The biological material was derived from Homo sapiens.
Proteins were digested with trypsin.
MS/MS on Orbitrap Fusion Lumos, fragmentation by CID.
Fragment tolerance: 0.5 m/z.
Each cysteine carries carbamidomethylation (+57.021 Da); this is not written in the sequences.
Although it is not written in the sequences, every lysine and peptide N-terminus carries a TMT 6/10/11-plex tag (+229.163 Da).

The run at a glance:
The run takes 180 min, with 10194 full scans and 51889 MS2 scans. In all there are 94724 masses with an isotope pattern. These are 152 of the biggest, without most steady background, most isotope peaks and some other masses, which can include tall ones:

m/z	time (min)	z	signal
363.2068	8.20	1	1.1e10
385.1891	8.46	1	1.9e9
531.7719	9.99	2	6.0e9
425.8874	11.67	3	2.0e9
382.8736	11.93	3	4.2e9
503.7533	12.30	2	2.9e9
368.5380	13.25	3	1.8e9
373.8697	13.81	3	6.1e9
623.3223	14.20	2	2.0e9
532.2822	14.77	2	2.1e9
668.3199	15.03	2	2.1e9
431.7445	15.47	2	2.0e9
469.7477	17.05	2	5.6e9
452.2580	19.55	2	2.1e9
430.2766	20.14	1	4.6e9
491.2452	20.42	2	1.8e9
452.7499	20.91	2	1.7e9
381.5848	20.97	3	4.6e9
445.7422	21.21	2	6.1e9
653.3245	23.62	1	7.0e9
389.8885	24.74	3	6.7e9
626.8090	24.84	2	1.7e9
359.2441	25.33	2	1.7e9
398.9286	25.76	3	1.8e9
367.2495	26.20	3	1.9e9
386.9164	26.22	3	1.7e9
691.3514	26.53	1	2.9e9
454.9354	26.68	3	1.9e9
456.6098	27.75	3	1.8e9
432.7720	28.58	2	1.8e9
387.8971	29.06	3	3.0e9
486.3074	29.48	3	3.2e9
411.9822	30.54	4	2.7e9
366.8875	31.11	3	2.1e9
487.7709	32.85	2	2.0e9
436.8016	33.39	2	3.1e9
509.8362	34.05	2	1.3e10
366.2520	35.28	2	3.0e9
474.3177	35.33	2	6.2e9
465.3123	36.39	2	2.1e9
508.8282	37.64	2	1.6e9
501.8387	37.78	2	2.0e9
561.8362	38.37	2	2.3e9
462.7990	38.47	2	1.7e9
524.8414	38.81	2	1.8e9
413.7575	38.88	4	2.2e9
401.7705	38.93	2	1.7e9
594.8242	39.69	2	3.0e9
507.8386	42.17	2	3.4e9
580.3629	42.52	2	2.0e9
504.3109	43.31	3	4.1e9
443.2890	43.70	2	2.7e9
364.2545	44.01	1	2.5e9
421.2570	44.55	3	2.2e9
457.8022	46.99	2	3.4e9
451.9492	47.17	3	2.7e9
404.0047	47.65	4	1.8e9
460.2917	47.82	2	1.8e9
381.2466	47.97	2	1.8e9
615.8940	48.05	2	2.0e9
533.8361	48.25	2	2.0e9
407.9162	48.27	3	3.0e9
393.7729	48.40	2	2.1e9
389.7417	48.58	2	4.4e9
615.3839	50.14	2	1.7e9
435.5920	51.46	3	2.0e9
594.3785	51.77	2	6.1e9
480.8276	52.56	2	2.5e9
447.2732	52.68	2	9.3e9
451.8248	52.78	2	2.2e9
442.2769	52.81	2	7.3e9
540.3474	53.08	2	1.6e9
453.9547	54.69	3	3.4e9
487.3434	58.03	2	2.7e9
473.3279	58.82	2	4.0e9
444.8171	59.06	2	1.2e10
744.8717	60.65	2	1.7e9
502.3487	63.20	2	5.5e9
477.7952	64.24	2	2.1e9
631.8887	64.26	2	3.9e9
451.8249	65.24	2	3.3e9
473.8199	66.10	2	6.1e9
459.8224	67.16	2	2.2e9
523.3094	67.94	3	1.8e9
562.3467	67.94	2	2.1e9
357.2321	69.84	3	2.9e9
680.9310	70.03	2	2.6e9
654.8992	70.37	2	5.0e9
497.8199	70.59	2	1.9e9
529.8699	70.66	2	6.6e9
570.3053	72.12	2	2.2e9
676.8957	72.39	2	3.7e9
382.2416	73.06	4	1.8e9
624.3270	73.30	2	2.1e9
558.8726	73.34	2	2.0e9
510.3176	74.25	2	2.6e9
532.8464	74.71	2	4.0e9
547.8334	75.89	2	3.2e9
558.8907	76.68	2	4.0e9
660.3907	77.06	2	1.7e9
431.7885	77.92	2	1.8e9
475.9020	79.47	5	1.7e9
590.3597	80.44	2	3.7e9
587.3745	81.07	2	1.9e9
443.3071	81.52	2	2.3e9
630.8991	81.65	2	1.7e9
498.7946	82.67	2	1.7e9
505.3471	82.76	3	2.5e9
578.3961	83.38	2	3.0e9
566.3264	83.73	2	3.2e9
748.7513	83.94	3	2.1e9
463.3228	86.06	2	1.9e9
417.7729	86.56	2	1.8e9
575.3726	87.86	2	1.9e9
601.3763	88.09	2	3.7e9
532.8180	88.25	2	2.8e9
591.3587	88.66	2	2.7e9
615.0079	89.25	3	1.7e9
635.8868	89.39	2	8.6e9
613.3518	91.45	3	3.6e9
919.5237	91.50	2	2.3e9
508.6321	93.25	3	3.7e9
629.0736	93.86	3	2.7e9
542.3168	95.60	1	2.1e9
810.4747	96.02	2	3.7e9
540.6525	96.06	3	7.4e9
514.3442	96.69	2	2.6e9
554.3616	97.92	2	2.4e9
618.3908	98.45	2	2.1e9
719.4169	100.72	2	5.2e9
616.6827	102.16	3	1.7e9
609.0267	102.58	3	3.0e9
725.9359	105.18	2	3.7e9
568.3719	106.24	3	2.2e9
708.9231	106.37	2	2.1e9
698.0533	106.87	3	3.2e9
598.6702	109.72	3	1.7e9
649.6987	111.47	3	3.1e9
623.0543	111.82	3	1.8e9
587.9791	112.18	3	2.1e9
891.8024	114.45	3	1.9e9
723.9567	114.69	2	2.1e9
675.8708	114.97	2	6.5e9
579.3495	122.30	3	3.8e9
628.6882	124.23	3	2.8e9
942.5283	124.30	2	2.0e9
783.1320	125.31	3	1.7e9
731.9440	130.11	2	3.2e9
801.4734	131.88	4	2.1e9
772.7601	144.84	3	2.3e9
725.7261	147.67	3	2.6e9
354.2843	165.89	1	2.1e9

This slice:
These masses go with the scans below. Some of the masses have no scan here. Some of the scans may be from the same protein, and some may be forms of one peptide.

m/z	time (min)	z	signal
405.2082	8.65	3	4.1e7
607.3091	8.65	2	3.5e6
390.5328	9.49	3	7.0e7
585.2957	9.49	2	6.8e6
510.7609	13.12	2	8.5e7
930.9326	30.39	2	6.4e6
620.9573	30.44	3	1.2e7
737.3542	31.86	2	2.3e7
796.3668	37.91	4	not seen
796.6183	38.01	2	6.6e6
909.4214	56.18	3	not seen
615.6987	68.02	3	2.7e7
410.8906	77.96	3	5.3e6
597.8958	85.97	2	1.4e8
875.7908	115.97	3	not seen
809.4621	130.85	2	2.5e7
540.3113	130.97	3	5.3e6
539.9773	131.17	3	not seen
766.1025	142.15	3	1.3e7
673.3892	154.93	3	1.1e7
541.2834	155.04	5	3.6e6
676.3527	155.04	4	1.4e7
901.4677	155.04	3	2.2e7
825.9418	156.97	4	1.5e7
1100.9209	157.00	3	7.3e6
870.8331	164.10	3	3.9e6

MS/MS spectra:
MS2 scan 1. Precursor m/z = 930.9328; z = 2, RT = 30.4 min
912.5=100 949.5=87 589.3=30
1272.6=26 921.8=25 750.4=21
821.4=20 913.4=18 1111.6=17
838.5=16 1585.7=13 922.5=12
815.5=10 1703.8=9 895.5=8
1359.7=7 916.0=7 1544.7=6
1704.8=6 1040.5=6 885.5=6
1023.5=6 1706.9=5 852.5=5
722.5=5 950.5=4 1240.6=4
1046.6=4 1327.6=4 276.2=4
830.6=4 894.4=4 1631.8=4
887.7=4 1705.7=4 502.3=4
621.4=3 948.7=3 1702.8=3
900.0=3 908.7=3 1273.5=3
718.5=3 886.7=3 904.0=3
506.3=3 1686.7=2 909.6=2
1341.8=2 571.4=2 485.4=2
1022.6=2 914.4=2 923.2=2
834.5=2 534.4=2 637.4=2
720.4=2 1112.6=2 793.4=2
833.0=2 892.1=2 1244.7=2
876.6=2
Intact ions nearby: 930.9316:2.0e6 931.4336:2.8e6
Identified fragments: 276.2 y2, 485.4 y4-NH3, 502.3 y4, 506.3 a3, 534.4 b3, 571.4 y5-H2O, 589.3 y5, 621.4 b4, 718.5 y6, 722.5 a5, 750.4 b5, 793.4 a6, 815.5 y7, 821.4 b6, 894.4 y8-H2O, 895.5 y8-NH3, 912.5 y8, 913.4 y8 13C, 921.8 precursor-H2O^2+, 949.5 b7, 950.5 b7 13C, 1022.6 y9-H2O, 1023.5 y9-NH3, 1040.5 y9, 1046.6 b8, 1111.6 y10, 1112.6 y10 13C, 1240.6 y11, 1272.6 b10, 1273.5 b10 13C, 1327.6 y12, 1341.8 b11-H2O, 1359.7 b11, 1544.7 y14, 1585.7 b13, 1686.7 b14
Top candidate: SGCSEAQPPESPETR
How sure: confident, 99%

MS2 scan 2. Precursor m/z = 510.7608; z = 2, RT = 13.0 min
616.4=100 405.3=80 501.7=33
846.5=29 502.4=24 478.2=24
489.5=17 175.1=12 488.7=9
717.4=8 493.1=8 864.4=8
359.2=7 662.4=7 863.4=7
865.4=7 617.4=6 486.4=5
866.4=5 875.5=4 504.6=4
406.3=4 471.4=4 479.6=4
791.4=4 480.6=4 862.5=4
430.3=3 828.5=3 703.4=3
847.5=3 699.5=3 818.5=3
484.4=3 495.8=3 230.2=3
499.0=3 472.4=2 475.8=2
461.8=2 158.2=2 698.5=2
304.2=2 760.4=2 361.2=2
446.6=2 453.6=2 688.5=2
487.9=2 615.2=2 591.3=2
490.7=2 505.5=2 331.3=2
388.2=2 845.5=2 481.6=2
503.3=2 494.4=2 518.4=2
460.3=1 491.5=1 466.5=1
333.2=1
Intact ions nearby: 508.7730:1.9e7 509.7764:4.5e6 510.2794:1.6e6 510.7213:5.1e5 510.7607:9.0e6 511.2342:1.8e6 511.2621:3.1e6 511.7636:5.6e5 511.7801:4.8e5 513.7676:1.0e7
Identified fragments: 158.2 y1-NH3, 175.1 y1, 304.2 y2, 359.2 b1, 405.3 y3, 406.3 y3 13C, 430.3 b2, 501.7 precursor-H2O^2+, 616.4 b4, 617.4 b4 13C, 662.4 y6, 699.5 b5-H2O, 717.4 b5, 818.5 a6, 828.5 b6-H2O, 846.5 b6, 847.5 b6 13C
Top candidate: EAADTER
How sure: confident, 99%

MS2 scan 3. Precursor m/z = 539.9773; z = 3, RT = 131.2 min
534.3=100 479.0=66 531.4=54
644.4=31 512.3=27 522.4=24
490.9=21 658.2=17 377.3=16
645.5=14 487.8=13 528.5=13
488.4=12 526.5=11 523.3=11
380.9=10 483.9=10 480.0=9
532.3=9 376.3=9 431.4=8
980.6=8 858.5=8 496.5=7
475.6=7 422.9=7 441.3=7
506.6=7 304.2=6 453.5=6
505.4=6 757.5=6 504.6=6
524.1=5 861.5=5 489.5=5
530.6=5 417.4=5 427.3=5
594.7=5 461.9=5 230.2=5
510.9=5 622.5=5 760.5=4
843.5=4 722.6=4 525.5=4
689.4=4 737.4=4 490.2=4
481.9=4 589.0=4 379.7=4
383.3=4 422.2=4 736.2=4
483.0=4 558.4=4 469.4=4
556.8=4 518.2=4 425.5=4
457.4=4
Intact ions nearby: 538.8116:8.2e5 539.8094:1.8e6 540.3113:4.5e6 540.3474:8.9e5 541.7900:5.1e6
Identified fragments: 304.2 y2, 380.9 b5^2+, 417.4 y3, 431.4 b6^2+, 479.0 b7-H2O^2+, 487.8 b7^2+, 531.4 y4, 532.3 y4 13C, 534.3 precursor-H2O^3+, 558.4 b3, 644.4 y5, 645.5 y5 13C, 658.2 b10^2+, 689.4 b4, 757.5 y6, 760.5 b5, 858.5 y7, 861.5 b6
Top candidate: LSQMATILNLER
How sure: confident, 99%

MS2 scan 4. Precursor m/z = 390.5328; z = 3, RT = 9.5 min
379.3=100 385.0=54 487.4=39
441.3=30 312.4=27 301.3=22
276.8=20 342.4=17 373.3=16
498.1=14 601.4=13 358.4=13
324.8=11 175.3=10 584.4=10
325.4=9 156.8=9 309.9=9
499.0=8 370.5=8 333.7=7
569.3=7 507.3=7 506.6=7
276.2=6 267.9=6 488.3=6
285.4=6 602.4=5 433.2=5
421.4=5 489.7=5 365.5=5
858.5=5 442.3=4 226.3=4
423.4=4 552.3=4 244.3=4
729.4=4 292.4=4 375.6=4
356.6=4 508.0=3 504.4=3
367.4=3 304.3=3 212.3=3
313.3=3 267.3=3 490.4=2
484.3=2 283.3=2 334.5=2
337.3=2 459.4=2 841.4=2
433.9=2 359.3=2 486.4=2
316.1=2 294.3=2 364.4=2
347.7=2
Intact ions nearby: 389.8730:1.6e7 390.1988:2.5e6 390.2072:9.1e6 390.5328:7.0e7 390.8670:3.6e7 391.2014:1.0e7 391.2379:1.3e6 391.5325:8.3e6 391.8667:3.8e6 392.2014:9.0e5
Identified fragments: 156.8 y2^2+, 175.3 y1, 285.4 y4^2+, 301.3 b1, 312.4 y2, 342.4 y5^2+, 358.4 b2, 359.3 b2 13C, 385.0 precursor-H2O^3+, 441.3 y3, 442.3 y3 13C, 459.4 a3, 487.4 b3, 488.3 b3 13C, 569.3 y4, 584.4 b4-NH3, 601.4 b4, 602.4 b4 13C, 729.4 b5, 858.5 b6
Top candidate: AGENQEHR
How sure: confident, 99%

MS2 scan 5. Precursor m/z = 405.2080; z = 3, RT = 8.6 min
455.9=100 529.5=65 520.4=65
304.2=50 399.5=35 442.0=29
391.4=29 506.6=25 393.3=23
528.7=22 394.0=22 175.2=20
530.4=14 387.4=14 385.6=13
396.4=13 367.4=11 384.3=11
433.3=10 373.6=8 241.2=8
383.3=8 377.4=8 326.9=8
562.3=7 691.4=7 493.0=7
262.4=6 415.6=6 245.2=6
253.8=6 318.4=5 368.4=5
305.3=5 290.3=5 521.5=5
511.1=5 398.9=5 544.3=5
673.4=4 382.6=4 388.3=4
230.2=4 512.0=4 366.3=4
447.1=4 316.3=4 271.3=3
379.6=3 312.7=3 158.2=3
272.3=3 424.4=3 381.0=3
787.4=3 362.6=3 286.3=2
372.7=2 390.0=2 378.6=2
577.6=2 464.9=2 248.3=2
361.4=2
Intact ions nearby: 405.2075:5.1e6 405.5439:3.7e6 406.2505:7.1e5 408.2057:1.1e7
Identified fragments: 158.2 y1-NH3, 175.2 y1, 304.2 y2, 367.4 b1, 391.4 b4^2+, 399.5 precursor-H2O^3+, 424.4 y6^2+, 433.3 y3, 455.9 b5^2+, 520.4 b6^2+, 562.3 y4, 691.4 y5
Top candidate: HREEEER
How sure: confident, 99%

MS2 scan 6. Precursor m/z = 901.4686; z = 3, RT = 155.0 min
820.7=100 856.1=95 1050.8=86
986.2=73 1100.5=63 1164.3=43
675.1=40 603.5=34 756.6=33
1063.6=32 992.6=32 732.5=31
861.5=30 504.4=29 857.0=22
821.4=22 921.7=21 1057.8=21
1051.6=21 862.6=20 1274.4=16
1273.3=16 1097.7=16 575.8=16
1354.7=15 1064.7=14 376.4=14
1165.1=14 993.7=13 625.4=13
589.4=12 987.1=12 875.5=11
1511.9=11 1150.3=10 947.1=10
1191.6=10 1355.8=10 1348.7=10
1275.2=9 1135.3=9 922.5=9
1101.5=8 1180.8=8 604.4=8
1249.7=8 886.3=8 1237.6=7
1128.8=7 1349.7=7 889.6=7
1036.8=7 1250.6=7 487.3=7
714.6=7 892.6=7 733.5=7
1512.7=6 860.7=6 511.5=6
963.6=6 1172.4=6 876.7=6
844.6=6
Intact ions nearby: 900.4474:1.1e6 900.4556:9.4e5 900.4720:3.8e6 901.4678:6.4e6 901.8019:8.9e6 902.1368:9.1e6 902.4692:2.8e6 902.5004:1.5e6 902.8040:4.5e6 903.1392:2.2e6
Identified fragments: 376.4 y1, 487.3 y2-NH3, 504.4 y2, 511.5 b6^2+, 575.8 b7^2+, 589.4 b3, 603.5 y3, 604.4 y3 13C, 625.4 b8^2+, 675.1 b9^2+, 714.6 y4-H2O, 732.5 y4, 733.5 y4 13C, 756.6 b10^2+, 820.7 b11^2+, 844.6 y5-NH3, 856.1 b12^2+, 861.5 y5, 862.6 y5 13C, 875.5 b5-NH3, 892.6 b5, 921.7 b13^2+, 986.2 b14^2+, 992.6 y6, 993.7 y6 13C, 1050.8 b15^2+, 1057.8 y15^2+, 1063.6 y7, 1064.7 y7 13C, 1100.5 b16^2+, 1164.3 b17^2+, 1180.8 y17^2+, 1191.6 y8, 1249.7 b8, 1250.6 b8 13C, 1348.7 b9, 1349.7 b9 13C, 1354.7 y9, 1355.8 y9 13C, 1511.9 b10, 1512.7 b10 13C
Top candidate: IMDRFEEVVYQAMEEVQK
How sure: confident, 99%

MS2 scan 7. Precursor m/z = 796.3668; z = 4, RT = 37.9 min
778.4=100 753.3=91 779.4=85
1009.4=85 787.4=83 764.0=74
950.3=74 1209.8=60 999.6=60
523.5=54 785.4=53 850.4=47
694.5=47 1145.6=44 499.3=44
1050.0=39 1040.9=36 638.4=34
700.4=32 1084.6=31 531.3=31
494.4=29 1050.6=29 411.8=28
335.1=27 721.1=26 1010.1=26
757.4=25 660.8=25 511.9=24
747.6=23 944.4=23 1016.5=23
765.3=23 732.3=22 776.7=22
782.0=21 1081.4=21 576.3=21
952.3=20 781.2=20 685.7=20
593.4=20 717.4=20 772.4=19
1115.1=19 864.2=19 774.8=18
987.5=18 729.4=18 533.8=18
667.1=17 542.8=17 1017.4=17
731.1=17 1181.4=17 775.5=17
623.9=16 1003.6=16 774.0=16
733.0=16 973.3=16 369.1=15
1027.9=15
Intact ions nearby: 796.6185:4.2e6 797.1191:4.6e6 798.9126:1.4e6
Identified fragments: 335.1 y2, 411.8 b6^2+, 494.4 y8^2+, 511.9 b8^2+, 531.3 b3, 542.8 y9^2+, 593.4 y4 or y10^2+, 623.9 b13^3+, 700.4 b15^3+, 721.1 b11^2+ or y16^3+, 733.0 b16^3+, 765.3 b5, 778.4 b17^3+, 850.4 y7, 950.3 b22^3+, 952.3 y14^2+, 987.5 y8, 999.6 b14^2+, 1003.6 b23^3+, 1016.5 y15^2+, 1050.0 b15^2+, 1081.4 y16^2+, 1084.6 y9, 1145.6 y17^2+, 1181.4 y18^2+, 1209.8 y19^2+
Top candidate: AETPHGAEEECKAETPHGAEEECR
How sure: confident, 99%

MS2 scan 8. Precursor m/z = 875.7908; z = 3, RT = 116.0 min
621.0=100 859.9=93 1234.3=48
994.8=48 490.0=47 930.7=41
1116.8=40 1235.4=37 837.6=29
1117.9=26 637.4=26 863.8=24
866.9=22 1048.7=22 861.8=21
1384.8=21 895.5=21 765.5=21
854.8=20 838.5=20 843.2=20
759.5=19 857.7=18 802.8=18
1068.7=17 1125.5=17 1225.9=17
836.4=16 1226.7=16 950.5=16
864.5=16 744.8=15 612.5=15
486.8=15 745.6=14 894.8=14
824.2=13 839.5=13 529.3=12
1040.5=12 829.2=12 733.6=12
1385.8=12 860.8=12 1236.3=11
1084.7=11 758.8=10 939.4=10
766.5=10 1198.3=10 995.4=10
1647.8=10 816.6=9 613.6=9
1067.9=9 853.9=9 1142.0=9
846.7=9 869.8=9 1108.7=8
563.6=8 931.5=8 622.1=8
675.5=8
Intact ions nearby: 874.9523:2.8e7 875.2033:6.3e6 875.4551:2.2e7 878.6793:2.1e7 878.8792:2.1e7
Identified fragments: 490.0 b4^2+, 563.6 b5^2+, 621.0 b6^2+, 637.4 y3, 758.8 b8^2+, 765.5 y4, 766.5 y4 13C, 824.2 y12^2+, 829.2 b10-H2O^2+, 869.8 precursor-H2O^3+, 930.7 b12^2+, 950.5 y6, 994.8 b13^2+, 1108.7 y8, 1384.8 y10, 1385.8 y10 13C
Top candidate: FEKDFDFESANAQFNK picked at isotope +1
How sure: confident, 99%

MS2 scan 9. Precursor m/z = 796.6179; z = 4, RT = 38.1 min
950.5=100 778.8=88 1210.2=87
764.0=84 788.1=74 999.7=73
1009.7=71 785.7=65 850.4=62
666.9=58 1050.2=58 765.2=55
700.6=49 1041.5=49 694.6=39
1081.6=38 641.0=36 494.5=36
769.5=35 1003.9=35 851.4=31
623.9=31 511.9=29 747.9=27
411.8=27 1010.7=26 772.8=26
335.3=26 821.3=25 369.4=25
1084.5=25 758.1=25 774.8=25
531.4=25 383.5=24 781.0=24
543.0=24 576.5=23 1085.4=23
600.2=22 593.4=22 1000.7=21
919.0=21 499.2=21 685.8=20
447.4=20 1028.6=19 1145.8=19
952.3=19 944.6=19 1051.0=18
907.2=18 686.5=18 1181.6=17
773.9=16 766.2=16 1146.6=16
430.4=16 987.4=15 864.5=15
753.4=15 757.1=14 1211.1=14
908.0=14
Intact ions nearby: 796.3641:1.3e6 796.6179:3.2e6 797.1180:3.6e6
Identified fragments: 335.3 y2, 383.5 b5^2+, 411.8 b6^2+, 430.4 b2, 447.4 b7^2+, 511.9 b8^2+, 531.4 b3, 543.0 y9^2+, 576.5 b9^2+, 593.4 y4 or y10^2+, 623.9 b13^3+, 641.0 b10^2+, 666.9 b14^3+, 700.6 b15^3+, 764.0 y17^3+, 778.8 b17^3+, 788.1 y18^3+, 821.3 b19^3+, 850.4 y7, 851.4 y7 13C, 950.5 b22^3+, 952.3 y14^2+, 987.4 y8, 999.7 b14^2+, 1050.2 b15^2+, 1084.5 y9, 1145.8 y17^2+
Top candidate: AETPHGAEEECKAETPHGAEEECR picked at isotope +1
How sure: confident, 99%

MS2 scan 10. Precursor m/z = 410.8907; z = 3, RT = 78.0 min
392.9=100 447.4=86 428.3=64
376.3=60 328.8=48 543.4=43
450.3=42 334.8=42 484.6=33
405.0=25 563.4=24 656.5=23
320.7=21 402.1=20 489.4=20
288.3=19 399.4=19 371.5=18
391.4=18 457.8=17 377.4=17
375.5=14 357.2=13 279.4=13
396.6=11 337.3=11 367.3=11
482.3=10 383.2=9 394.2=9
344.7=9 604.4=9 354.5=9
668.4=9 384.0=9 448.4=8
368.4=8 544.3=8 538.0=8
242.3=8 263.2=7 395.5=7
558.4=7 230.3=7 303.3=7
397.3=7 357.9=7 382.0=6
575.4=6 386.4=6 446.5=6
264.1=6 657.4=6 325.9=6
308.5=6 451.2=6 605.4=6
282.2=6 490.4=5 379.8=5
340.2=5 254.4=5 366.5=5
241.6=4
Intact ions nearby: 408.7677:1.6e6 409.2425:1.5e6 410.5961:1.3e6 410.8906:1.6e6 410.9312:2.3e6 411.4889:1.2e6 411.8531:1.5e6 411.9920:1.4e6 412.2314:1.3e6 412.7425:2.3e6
Identified fragments: 282.2 y4^2+, 303.3 y2, 334.8 b3^2+, 367.3 b1, 375.5 y5^2+, 391.4 b4^2+, 405.0 precursor-H2O^3+, 450.3 y3, 451.2 y3 13C, 482.3 b2, 563.4 y4, 668.4 b3
Top candidate: HDWLFQR
How sure: fairly confident, 90%

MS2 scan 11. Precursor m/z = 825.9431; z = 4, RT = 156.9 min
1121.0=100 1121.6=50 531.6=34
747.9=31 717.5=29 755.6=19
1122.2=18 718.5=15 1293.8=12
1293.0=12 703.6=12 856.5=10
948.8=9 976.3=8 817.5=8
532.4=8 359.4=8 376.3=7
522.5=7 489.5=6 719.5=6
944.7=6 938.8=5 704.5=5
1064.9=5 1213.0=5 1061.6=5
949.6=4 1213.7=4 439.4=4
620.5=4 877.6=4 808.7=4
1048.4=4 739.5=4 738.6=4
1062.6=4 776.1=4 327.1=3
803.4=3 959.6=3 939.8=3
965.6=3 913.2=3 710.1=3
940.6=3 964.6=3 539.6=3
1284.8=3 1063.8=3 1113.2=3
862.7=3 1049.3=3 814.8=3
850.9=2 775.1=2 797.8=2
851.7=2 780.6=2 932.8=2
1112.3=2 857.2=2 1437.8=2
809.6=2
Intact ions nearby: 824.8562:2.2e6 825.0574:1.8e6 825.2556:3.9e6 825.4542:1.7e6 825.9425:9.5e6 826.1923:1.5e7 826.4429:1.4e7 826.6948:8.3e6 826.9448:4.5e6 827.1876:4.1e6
Identified fragments: 376.3 y1, 489.5 y2, 531.6 y7^2+, 620.5 y3, 703.6 b10^2+, 717.5 y4, 718.5 y4 13C, 738.6 b4, 913.2 y14^2+, 948.8 y15^2+, 1061.6 y7, 1062.6 y7 13C, 1121.0 b18^2+, 1293.0 b21^2+
Top candidate: VDFFILLDNVAAEQAHNLPSCPMLK
How sure: confident, 99%

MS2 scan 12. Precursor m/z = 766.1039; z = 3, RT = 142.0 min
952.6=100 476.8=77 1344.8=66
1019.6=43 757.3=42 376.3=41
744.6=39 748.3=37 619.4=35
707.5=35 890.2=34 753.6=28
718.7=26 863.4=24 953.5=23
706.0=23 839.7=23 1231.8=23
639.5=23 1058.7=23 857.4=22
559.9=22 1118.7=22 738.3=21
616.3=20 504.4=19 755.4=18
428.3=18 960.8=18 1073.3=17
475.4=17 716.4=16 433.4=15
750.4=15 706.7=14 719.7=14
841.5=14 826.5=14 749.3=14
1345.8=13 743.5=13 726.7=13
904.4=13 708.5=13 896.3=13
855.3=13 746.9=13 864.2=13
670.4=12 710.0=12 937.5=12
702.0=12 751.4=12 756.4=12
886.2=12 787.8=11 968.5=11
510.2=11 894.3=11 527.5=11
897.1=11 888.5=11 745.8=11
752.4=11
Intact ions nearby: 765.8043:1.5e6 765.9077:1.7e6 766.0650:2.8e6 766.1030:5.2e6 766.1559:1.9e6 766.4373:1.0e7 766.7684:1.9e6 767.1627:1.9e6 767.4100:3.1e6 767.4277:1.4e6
Identified fragments: 376.3 y1, 428.3 y6^2+, 433.4 y2, 476.8 y7^2+, 504.4 y3, 559.9 b8^2+, 616.3 b9^2+, 619.4 y4, 639.5 y10^2+, 839.7 b13^2+, 904.4 b6, 952.6 y7, 953.5 y7 13C, 960.8 y16^2+, 1019.6 b7, 1118.7 b8, 1231.8 b9, 1344.8 b10, 1345.8 b10 13C
Top candidate: FDLGLEDVLIPHVDAGK
How sure: confident, 99%

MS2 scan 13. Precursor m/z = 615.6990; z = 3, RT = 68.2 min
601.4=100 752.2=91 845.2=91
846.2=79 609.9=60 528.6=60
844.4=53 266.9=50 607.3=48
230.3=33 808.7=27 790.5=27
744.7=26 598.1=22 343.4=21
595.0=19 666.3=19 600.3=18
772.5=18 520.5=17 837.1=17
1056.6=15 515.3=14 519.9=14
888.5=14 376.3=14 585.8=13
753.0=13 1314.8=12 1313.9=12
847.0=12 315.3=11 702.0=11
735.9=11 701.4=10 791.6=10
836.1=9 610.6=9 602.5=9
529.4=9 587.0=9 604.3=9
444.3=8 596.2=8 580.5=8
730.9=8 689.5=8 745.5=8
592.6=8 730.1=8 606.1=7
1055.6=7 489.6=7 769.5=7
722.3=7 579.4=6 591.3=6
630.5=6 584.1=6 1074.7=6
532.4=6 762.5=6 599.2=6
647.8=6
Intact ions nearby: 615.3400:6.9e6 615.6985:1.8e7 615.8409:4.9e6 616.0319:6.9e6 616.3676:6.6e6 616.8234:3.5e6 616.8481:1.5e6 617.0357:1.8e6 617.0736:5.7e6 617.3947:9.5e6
Identified fragments: 266.9 y2^2+, 315.3 a1, 343.4 b1, 376.3 y1, 444.3 b2 or b7^2+, 515.3 b3, 528.6 y7^2+, 532.4 y2, 600.3 b10^2+, 609.9 precursor-H2O^3+, 630.5 y3-NH3, 666.3 y10^2+, 689.5 b5, 701.4 y11^2+, 735.9 b12^2+, 752.2 y12^2+, 772.5 b6-H2O, 790.5 b6, 791.6 b6 13C, 1055.6 y7, 1313.9 b11, 1314.8 b11 13C
Top candidate: LTASSTPPTLDRK
How sure: confident, 99%

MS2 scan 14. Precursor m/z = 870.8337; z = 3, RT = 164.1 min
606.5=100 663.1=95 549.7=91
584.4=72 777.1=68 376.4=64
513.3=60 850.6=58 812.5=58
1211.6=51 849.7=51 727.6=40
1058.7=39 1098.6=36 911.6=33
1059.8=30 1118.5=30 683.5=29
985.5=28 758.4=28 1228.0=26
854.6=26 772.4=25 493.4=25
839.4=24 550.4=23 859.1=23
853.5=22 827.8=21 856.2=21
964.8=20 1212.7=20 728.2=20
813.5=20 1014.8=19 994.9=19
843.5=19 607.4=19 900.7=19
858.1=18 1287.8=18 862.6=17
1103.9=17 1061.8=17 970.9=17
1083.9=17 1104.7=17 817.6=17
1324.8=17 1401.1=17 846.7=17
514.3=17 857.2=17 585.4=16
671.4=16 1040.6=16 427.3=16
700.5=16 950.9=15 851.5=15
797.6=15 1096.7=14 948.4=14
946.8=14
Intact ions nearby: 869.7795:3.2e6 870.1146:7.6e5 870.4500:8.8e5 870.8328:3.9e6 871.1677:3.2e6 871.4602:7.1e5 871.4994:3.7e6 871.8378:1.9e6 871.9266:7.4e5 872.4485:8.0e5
Identified fragments: 376.4 y1, 427.3 b2-H2O, 513.3 y2, 584.4 y3, 585.4 y3 13C, 606.5 b9^2+, 663.1 b10^2+, 671.4 b4, 683.5 y4, 700.5 y10^2+, 727.6 b11^2+, 772.4 b5, 777.1 b12^2+, 812.5 y5, 843.5 a6, 850.6 b13^2+, 853.5 b6-H2O, 911.6 y6, 964.8 b15^2+, 970.9 y15^2+, 985.5 b7, 1040.6 y7-H2O or b17-H2O^2+, 1058.7 y7, 1059.8 y7 13C, 1083.9 y17^2+, 1098.6 b8, 1118.5 b18^2+, 1211.6 b9, 1212.7 b9 13C, 1324.8 b10
Top candidate: NTPETVNLIIEVFVEVAHK
How sure: confident, 99%

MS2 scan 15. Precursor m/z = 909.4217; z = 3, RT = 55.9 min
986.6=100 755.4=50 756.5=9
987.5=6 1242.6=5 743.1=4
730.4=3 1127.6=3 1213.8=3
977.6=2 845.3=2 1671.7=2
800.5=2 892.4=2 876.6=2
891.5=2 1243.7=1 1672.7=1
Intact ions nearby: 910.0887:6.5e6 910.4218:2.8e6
Identified fragments: 743.1 y15^2+, 755.4 y7, 756.5 y7 13C, 977.6 b17-H2O^2+, 986.6 b17^2+, 1213.8 y23^2+, 1242.6 b9, 1243.7 b9 13C
Top candidate: APQEVEEDDGRSGAGEDPPMPASR
How sure: tentative, 60%
Runners-up: something unlisted [tentative, 40%]

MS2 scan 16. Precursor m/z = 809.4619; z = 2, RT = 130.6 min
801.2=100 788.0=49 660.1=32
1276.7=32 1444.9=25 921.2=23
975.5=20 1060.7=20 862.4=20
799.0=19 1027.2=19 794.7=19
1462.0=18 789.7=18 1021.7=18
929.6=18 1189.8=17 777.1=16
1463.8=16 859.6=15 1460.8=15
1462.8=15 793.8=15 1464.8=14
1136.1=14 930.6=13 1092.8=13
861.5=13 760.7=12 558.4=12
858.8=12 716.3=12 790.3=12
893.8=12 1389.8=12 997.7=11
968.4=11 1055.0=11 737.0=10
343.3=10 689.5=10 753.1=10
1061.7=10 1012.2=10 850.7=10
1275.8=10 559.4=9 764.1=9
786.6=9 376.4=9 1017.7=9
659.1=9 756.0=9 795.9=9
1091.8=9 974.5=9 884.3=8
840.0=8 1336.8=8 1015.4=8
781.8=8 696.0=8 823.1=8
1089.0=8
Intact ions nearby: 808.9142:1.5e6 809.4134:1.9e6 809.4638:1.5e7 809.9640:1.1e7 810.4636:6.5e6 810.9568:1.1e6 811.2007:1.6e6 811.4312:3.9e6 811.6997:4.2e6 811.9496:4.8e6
Same neutral mass as scan 3, in a different charge state. The peaks in common include that scan's b3, b4 and b6.
Identified fragments: 343.3 b1, 558.4 b3, 689.5 b4, 861.5 b6, 929.6 y8, 930.6 y8 13C, 974.5 b7, 1060.7 y9, 1061.7 y9 13C, 1275.8 y11
Top candidate: LSQMATILNLER
How sure: confident, 99%

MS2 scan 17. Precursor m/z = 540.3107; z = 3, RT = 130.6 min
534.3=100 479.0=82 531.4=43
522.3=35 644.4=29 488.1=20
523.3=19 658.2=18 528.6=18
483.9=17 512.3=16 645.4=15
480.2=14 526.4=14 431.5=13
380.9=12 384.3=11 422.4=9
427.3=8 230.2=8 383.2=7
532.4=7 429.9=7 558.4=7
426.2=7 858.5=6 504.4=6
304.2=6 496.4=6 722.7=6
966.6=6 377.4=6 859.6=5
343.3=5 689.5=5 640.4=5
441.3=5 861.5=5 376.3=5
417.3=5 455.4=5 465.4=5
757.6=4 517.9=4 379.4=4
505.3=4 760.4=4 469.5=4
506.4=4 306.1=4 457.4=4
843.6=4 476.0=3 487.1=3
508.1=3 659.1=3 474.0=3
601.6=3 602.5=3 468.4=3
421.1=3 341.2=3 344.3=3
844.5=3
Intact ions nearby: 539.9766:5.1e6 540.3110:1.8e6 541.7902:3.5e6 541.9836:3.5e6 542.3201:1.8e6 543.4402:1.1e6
Identified fragments: 304.2 y2, 343.3 b1, 379.4 y6^2+, 380.9 b5^2+, 417.3 y3, 422.4 b6-H2O^2+, 429.9 y7^2+, 431.5 b6^2+, 465.4 y8^2+, 479.0 b7-H2O^2+, 488.1 b7^2+, 531.4 y4, 532.4 y4 13C, 534.3 precursor-H2O^3+, 558.4 b3, 644.4 y5, 645.4 y5 13C, 658.2 b10^2+, 689.5 b4, 757.6 y6, 760.4 b5, 858.5 y7, 861.5 b6
Top candidate: LSQMATILNLER picked at isotope +1
How sure: confident, 99%

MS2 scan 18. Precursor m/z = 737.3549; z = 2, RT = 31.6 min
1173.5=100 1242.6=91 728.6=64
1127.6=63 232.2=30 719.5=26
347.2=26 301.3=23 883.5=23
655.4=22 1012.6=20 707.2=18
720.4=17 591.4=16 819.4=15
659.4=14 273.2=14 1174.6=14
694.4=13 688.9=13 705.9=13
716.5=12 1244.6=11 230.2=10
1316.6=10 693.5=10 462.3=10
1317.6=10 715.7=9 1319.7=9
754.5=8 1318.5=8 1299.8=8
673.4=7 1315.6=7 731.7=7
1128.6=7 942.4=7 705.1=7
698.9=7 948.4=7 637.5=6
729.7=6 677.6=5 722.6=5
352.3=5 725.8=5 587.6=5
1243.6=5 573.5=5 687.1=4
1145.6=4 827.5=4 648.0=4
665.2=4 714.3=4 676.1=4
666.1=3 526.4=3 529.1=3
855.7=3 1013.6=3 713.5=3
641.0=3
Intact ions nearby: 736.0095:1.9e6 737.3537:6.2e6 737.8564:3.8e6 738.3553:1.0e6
Identified fragments: 232.2 y2, 273.2 a1, 301.3 b1, 347.2 y3, 462.3 y4, 526.4 b3, 591.4 y5, 637.5 b4-H2O, 655.4 b4, 720.4 y6, 728.6 precursor-H2O^2+, 754.5 b5, 819.4 y7, 883.5 b6, 948.4 y8, 1012.6 b7, 1013.6 b7 13C, 1127.6 b8, 1128.6 b8 13C, 1173.5 y10, 1174.6 y10 13C, 1242.6 b9, 1243.6 b9 13C
Top candidate: APQEVEEDDGR
How sure: confident, 99%

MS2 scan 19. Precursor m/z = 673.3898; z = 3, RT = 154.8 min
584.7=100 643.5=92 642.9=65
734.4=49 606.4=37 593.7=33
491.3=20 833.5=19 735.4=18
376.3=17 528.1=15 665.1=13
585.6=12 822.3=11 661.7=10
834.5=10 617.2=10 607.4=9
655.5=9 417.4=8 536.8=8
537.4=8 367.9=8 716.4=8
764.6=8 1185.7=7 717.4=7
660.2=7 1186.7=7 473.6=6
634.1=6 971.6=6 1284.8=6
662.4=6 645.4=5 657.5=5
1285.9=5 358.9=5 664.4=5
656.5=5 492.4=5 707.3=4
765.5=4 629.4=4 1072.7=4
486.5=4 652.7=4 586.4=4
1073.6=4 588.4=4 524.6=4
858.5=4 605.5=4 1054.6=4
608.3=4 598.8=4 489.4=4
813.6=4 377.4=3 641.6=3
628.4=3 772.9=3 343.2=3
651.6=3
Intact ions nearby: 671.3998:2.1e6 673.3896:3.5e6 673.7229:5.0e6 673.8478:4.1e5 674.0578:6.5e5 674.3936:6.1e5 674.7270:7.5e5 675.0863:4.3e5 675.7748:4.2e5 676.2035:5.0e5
Identified fragments: 343.2 b1, 376.3 y1, 377.4 y1 13C, 417.4 y5^2+, 486.5 b6^2+, 491.3 y2, 492.4 y2 13C, 524.6 y7^2+, 528.1 b7-H2O^2+, 536.8 b7^2+, 584.7 b8-H2O^2+, 588.4 y3-H2O, 593.7 b8^2+, 606.4 y3, 607.4 y3 13C, 642.9 b9^2+, 665.1 y9-H2O^2+, 716.4 y4-H2O, 734.4 y4, 735.4 y4 13C, 764.6 b11^2+, 822.3 b12^2+, 833.5 y5, 834.5 y5 13C, 858.5 b5, 971.6 b6, 1072.7 b7, 1185.7 b8, 1186.7 b8 13C, 1284.8 b9, 1285.9 b9 13C
Top candidate: LLESWLTLVQDDK
How sure: confident, 99%

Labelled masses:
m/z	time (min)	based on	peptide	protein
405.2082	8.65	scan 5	HREEEER	MAN1A2
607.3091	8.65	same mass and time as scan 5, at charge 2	HREEEER	MAN1A2
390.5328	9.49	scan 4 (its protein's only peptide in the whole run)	AGENQEHR	LSM14A (rests on one peptide)
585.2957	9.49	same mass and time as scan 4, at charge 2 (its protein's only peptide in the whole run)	AGENQEHR	LSM14A (rests on one peptide)
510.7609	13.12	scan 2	EAADTER	CKAP4
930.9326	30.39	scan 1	SGCSEAQPPESPETR	TACC3
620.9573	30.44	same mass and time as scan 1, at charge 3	SGCSEAQPPESPETR	TACC3
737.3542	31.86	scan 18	APQEVEEDDGR	TACC3
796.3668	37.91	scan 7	AETPHGAEEECKAETPHGAEEECR	TACC3
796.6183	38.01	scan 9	AETPHGAEEECKAETPHGAEEECR picked at isotope +1	TACC3
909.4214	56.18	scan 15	APQEVEEDDGRSGAGEDPPMPASR (uncertain)	TACC3, if the peptide is right
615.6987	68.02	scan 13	LTASSTPPTLDRK	XPO4
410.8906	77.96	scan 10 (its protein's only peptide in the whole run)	HDWLFQR	ALPK1 (rests on one peptide)
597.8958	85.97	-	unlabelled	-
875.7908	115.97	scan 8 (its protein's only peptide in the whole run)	FEKDFDFESANAQFNK picked at isotope +1	LSM14A (rests on one peptide)
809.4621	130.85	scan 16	LSQMATILNLER	COG4
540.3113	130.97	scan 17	LSQMATILNLER picked at isotope +1	COG4
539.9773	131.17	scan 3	LSQMATILNLER	COG4
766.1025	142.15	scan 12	FDLGLEDVLIPHVDAGK	MAN1A2
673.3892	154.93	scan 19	LLESWLTLVQDDK	XPO4
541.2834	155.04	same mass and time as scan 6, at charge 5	IMDRFEEVVYQAMEEVQK	TACC3
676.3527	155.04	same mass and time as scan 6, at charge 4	IMDRFEEVVYQAMEEVQK	TACC3
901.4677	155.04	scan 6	IMDRFEEVVYQAMEEVQK	TACC3
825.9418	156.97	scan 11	VDFFILLDNVAAEQAHNLPSCPMLK	ACP6
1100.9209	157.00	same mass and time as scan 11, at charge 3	VDFFILLDNVAAEQAHNLPSCPMLK	ACP6
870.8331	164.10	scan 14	NTPETVNLIIEVFVEVAHK	XPO4

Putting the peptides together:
- Scans 1, 6, 7, 9 and 18: 4 peptides of Transforming acidic coiled-coil-containing protein 3 (TACC3, Q9Y6A5). These scans cover residues 214-237, 377-387, 424-438 and 675-692 of its 838 residues. Scan 15 may belong here too.
- Scans 4 and 8: 2 peptides of Protein LSM14 homolog A (LSM14A, Q8ND56). These scans cover residues 230-237 and 292-307 of its 463 residues.
- Scans 5 and 12: 2 peptides of Mannosyl-oligosaccharide 1,2-alpha-mannosidase IB (MAN1A2, O60476). These scans cover residues 66-82 and 100-106 of its 641 residues.
- Scans 13, 14 and 19: 3 peptides of Exportin-4 (XPO4, Q9C0E2). These scans cover residues 406-418, 847-865 and 1116-1128 of its 1151 residues.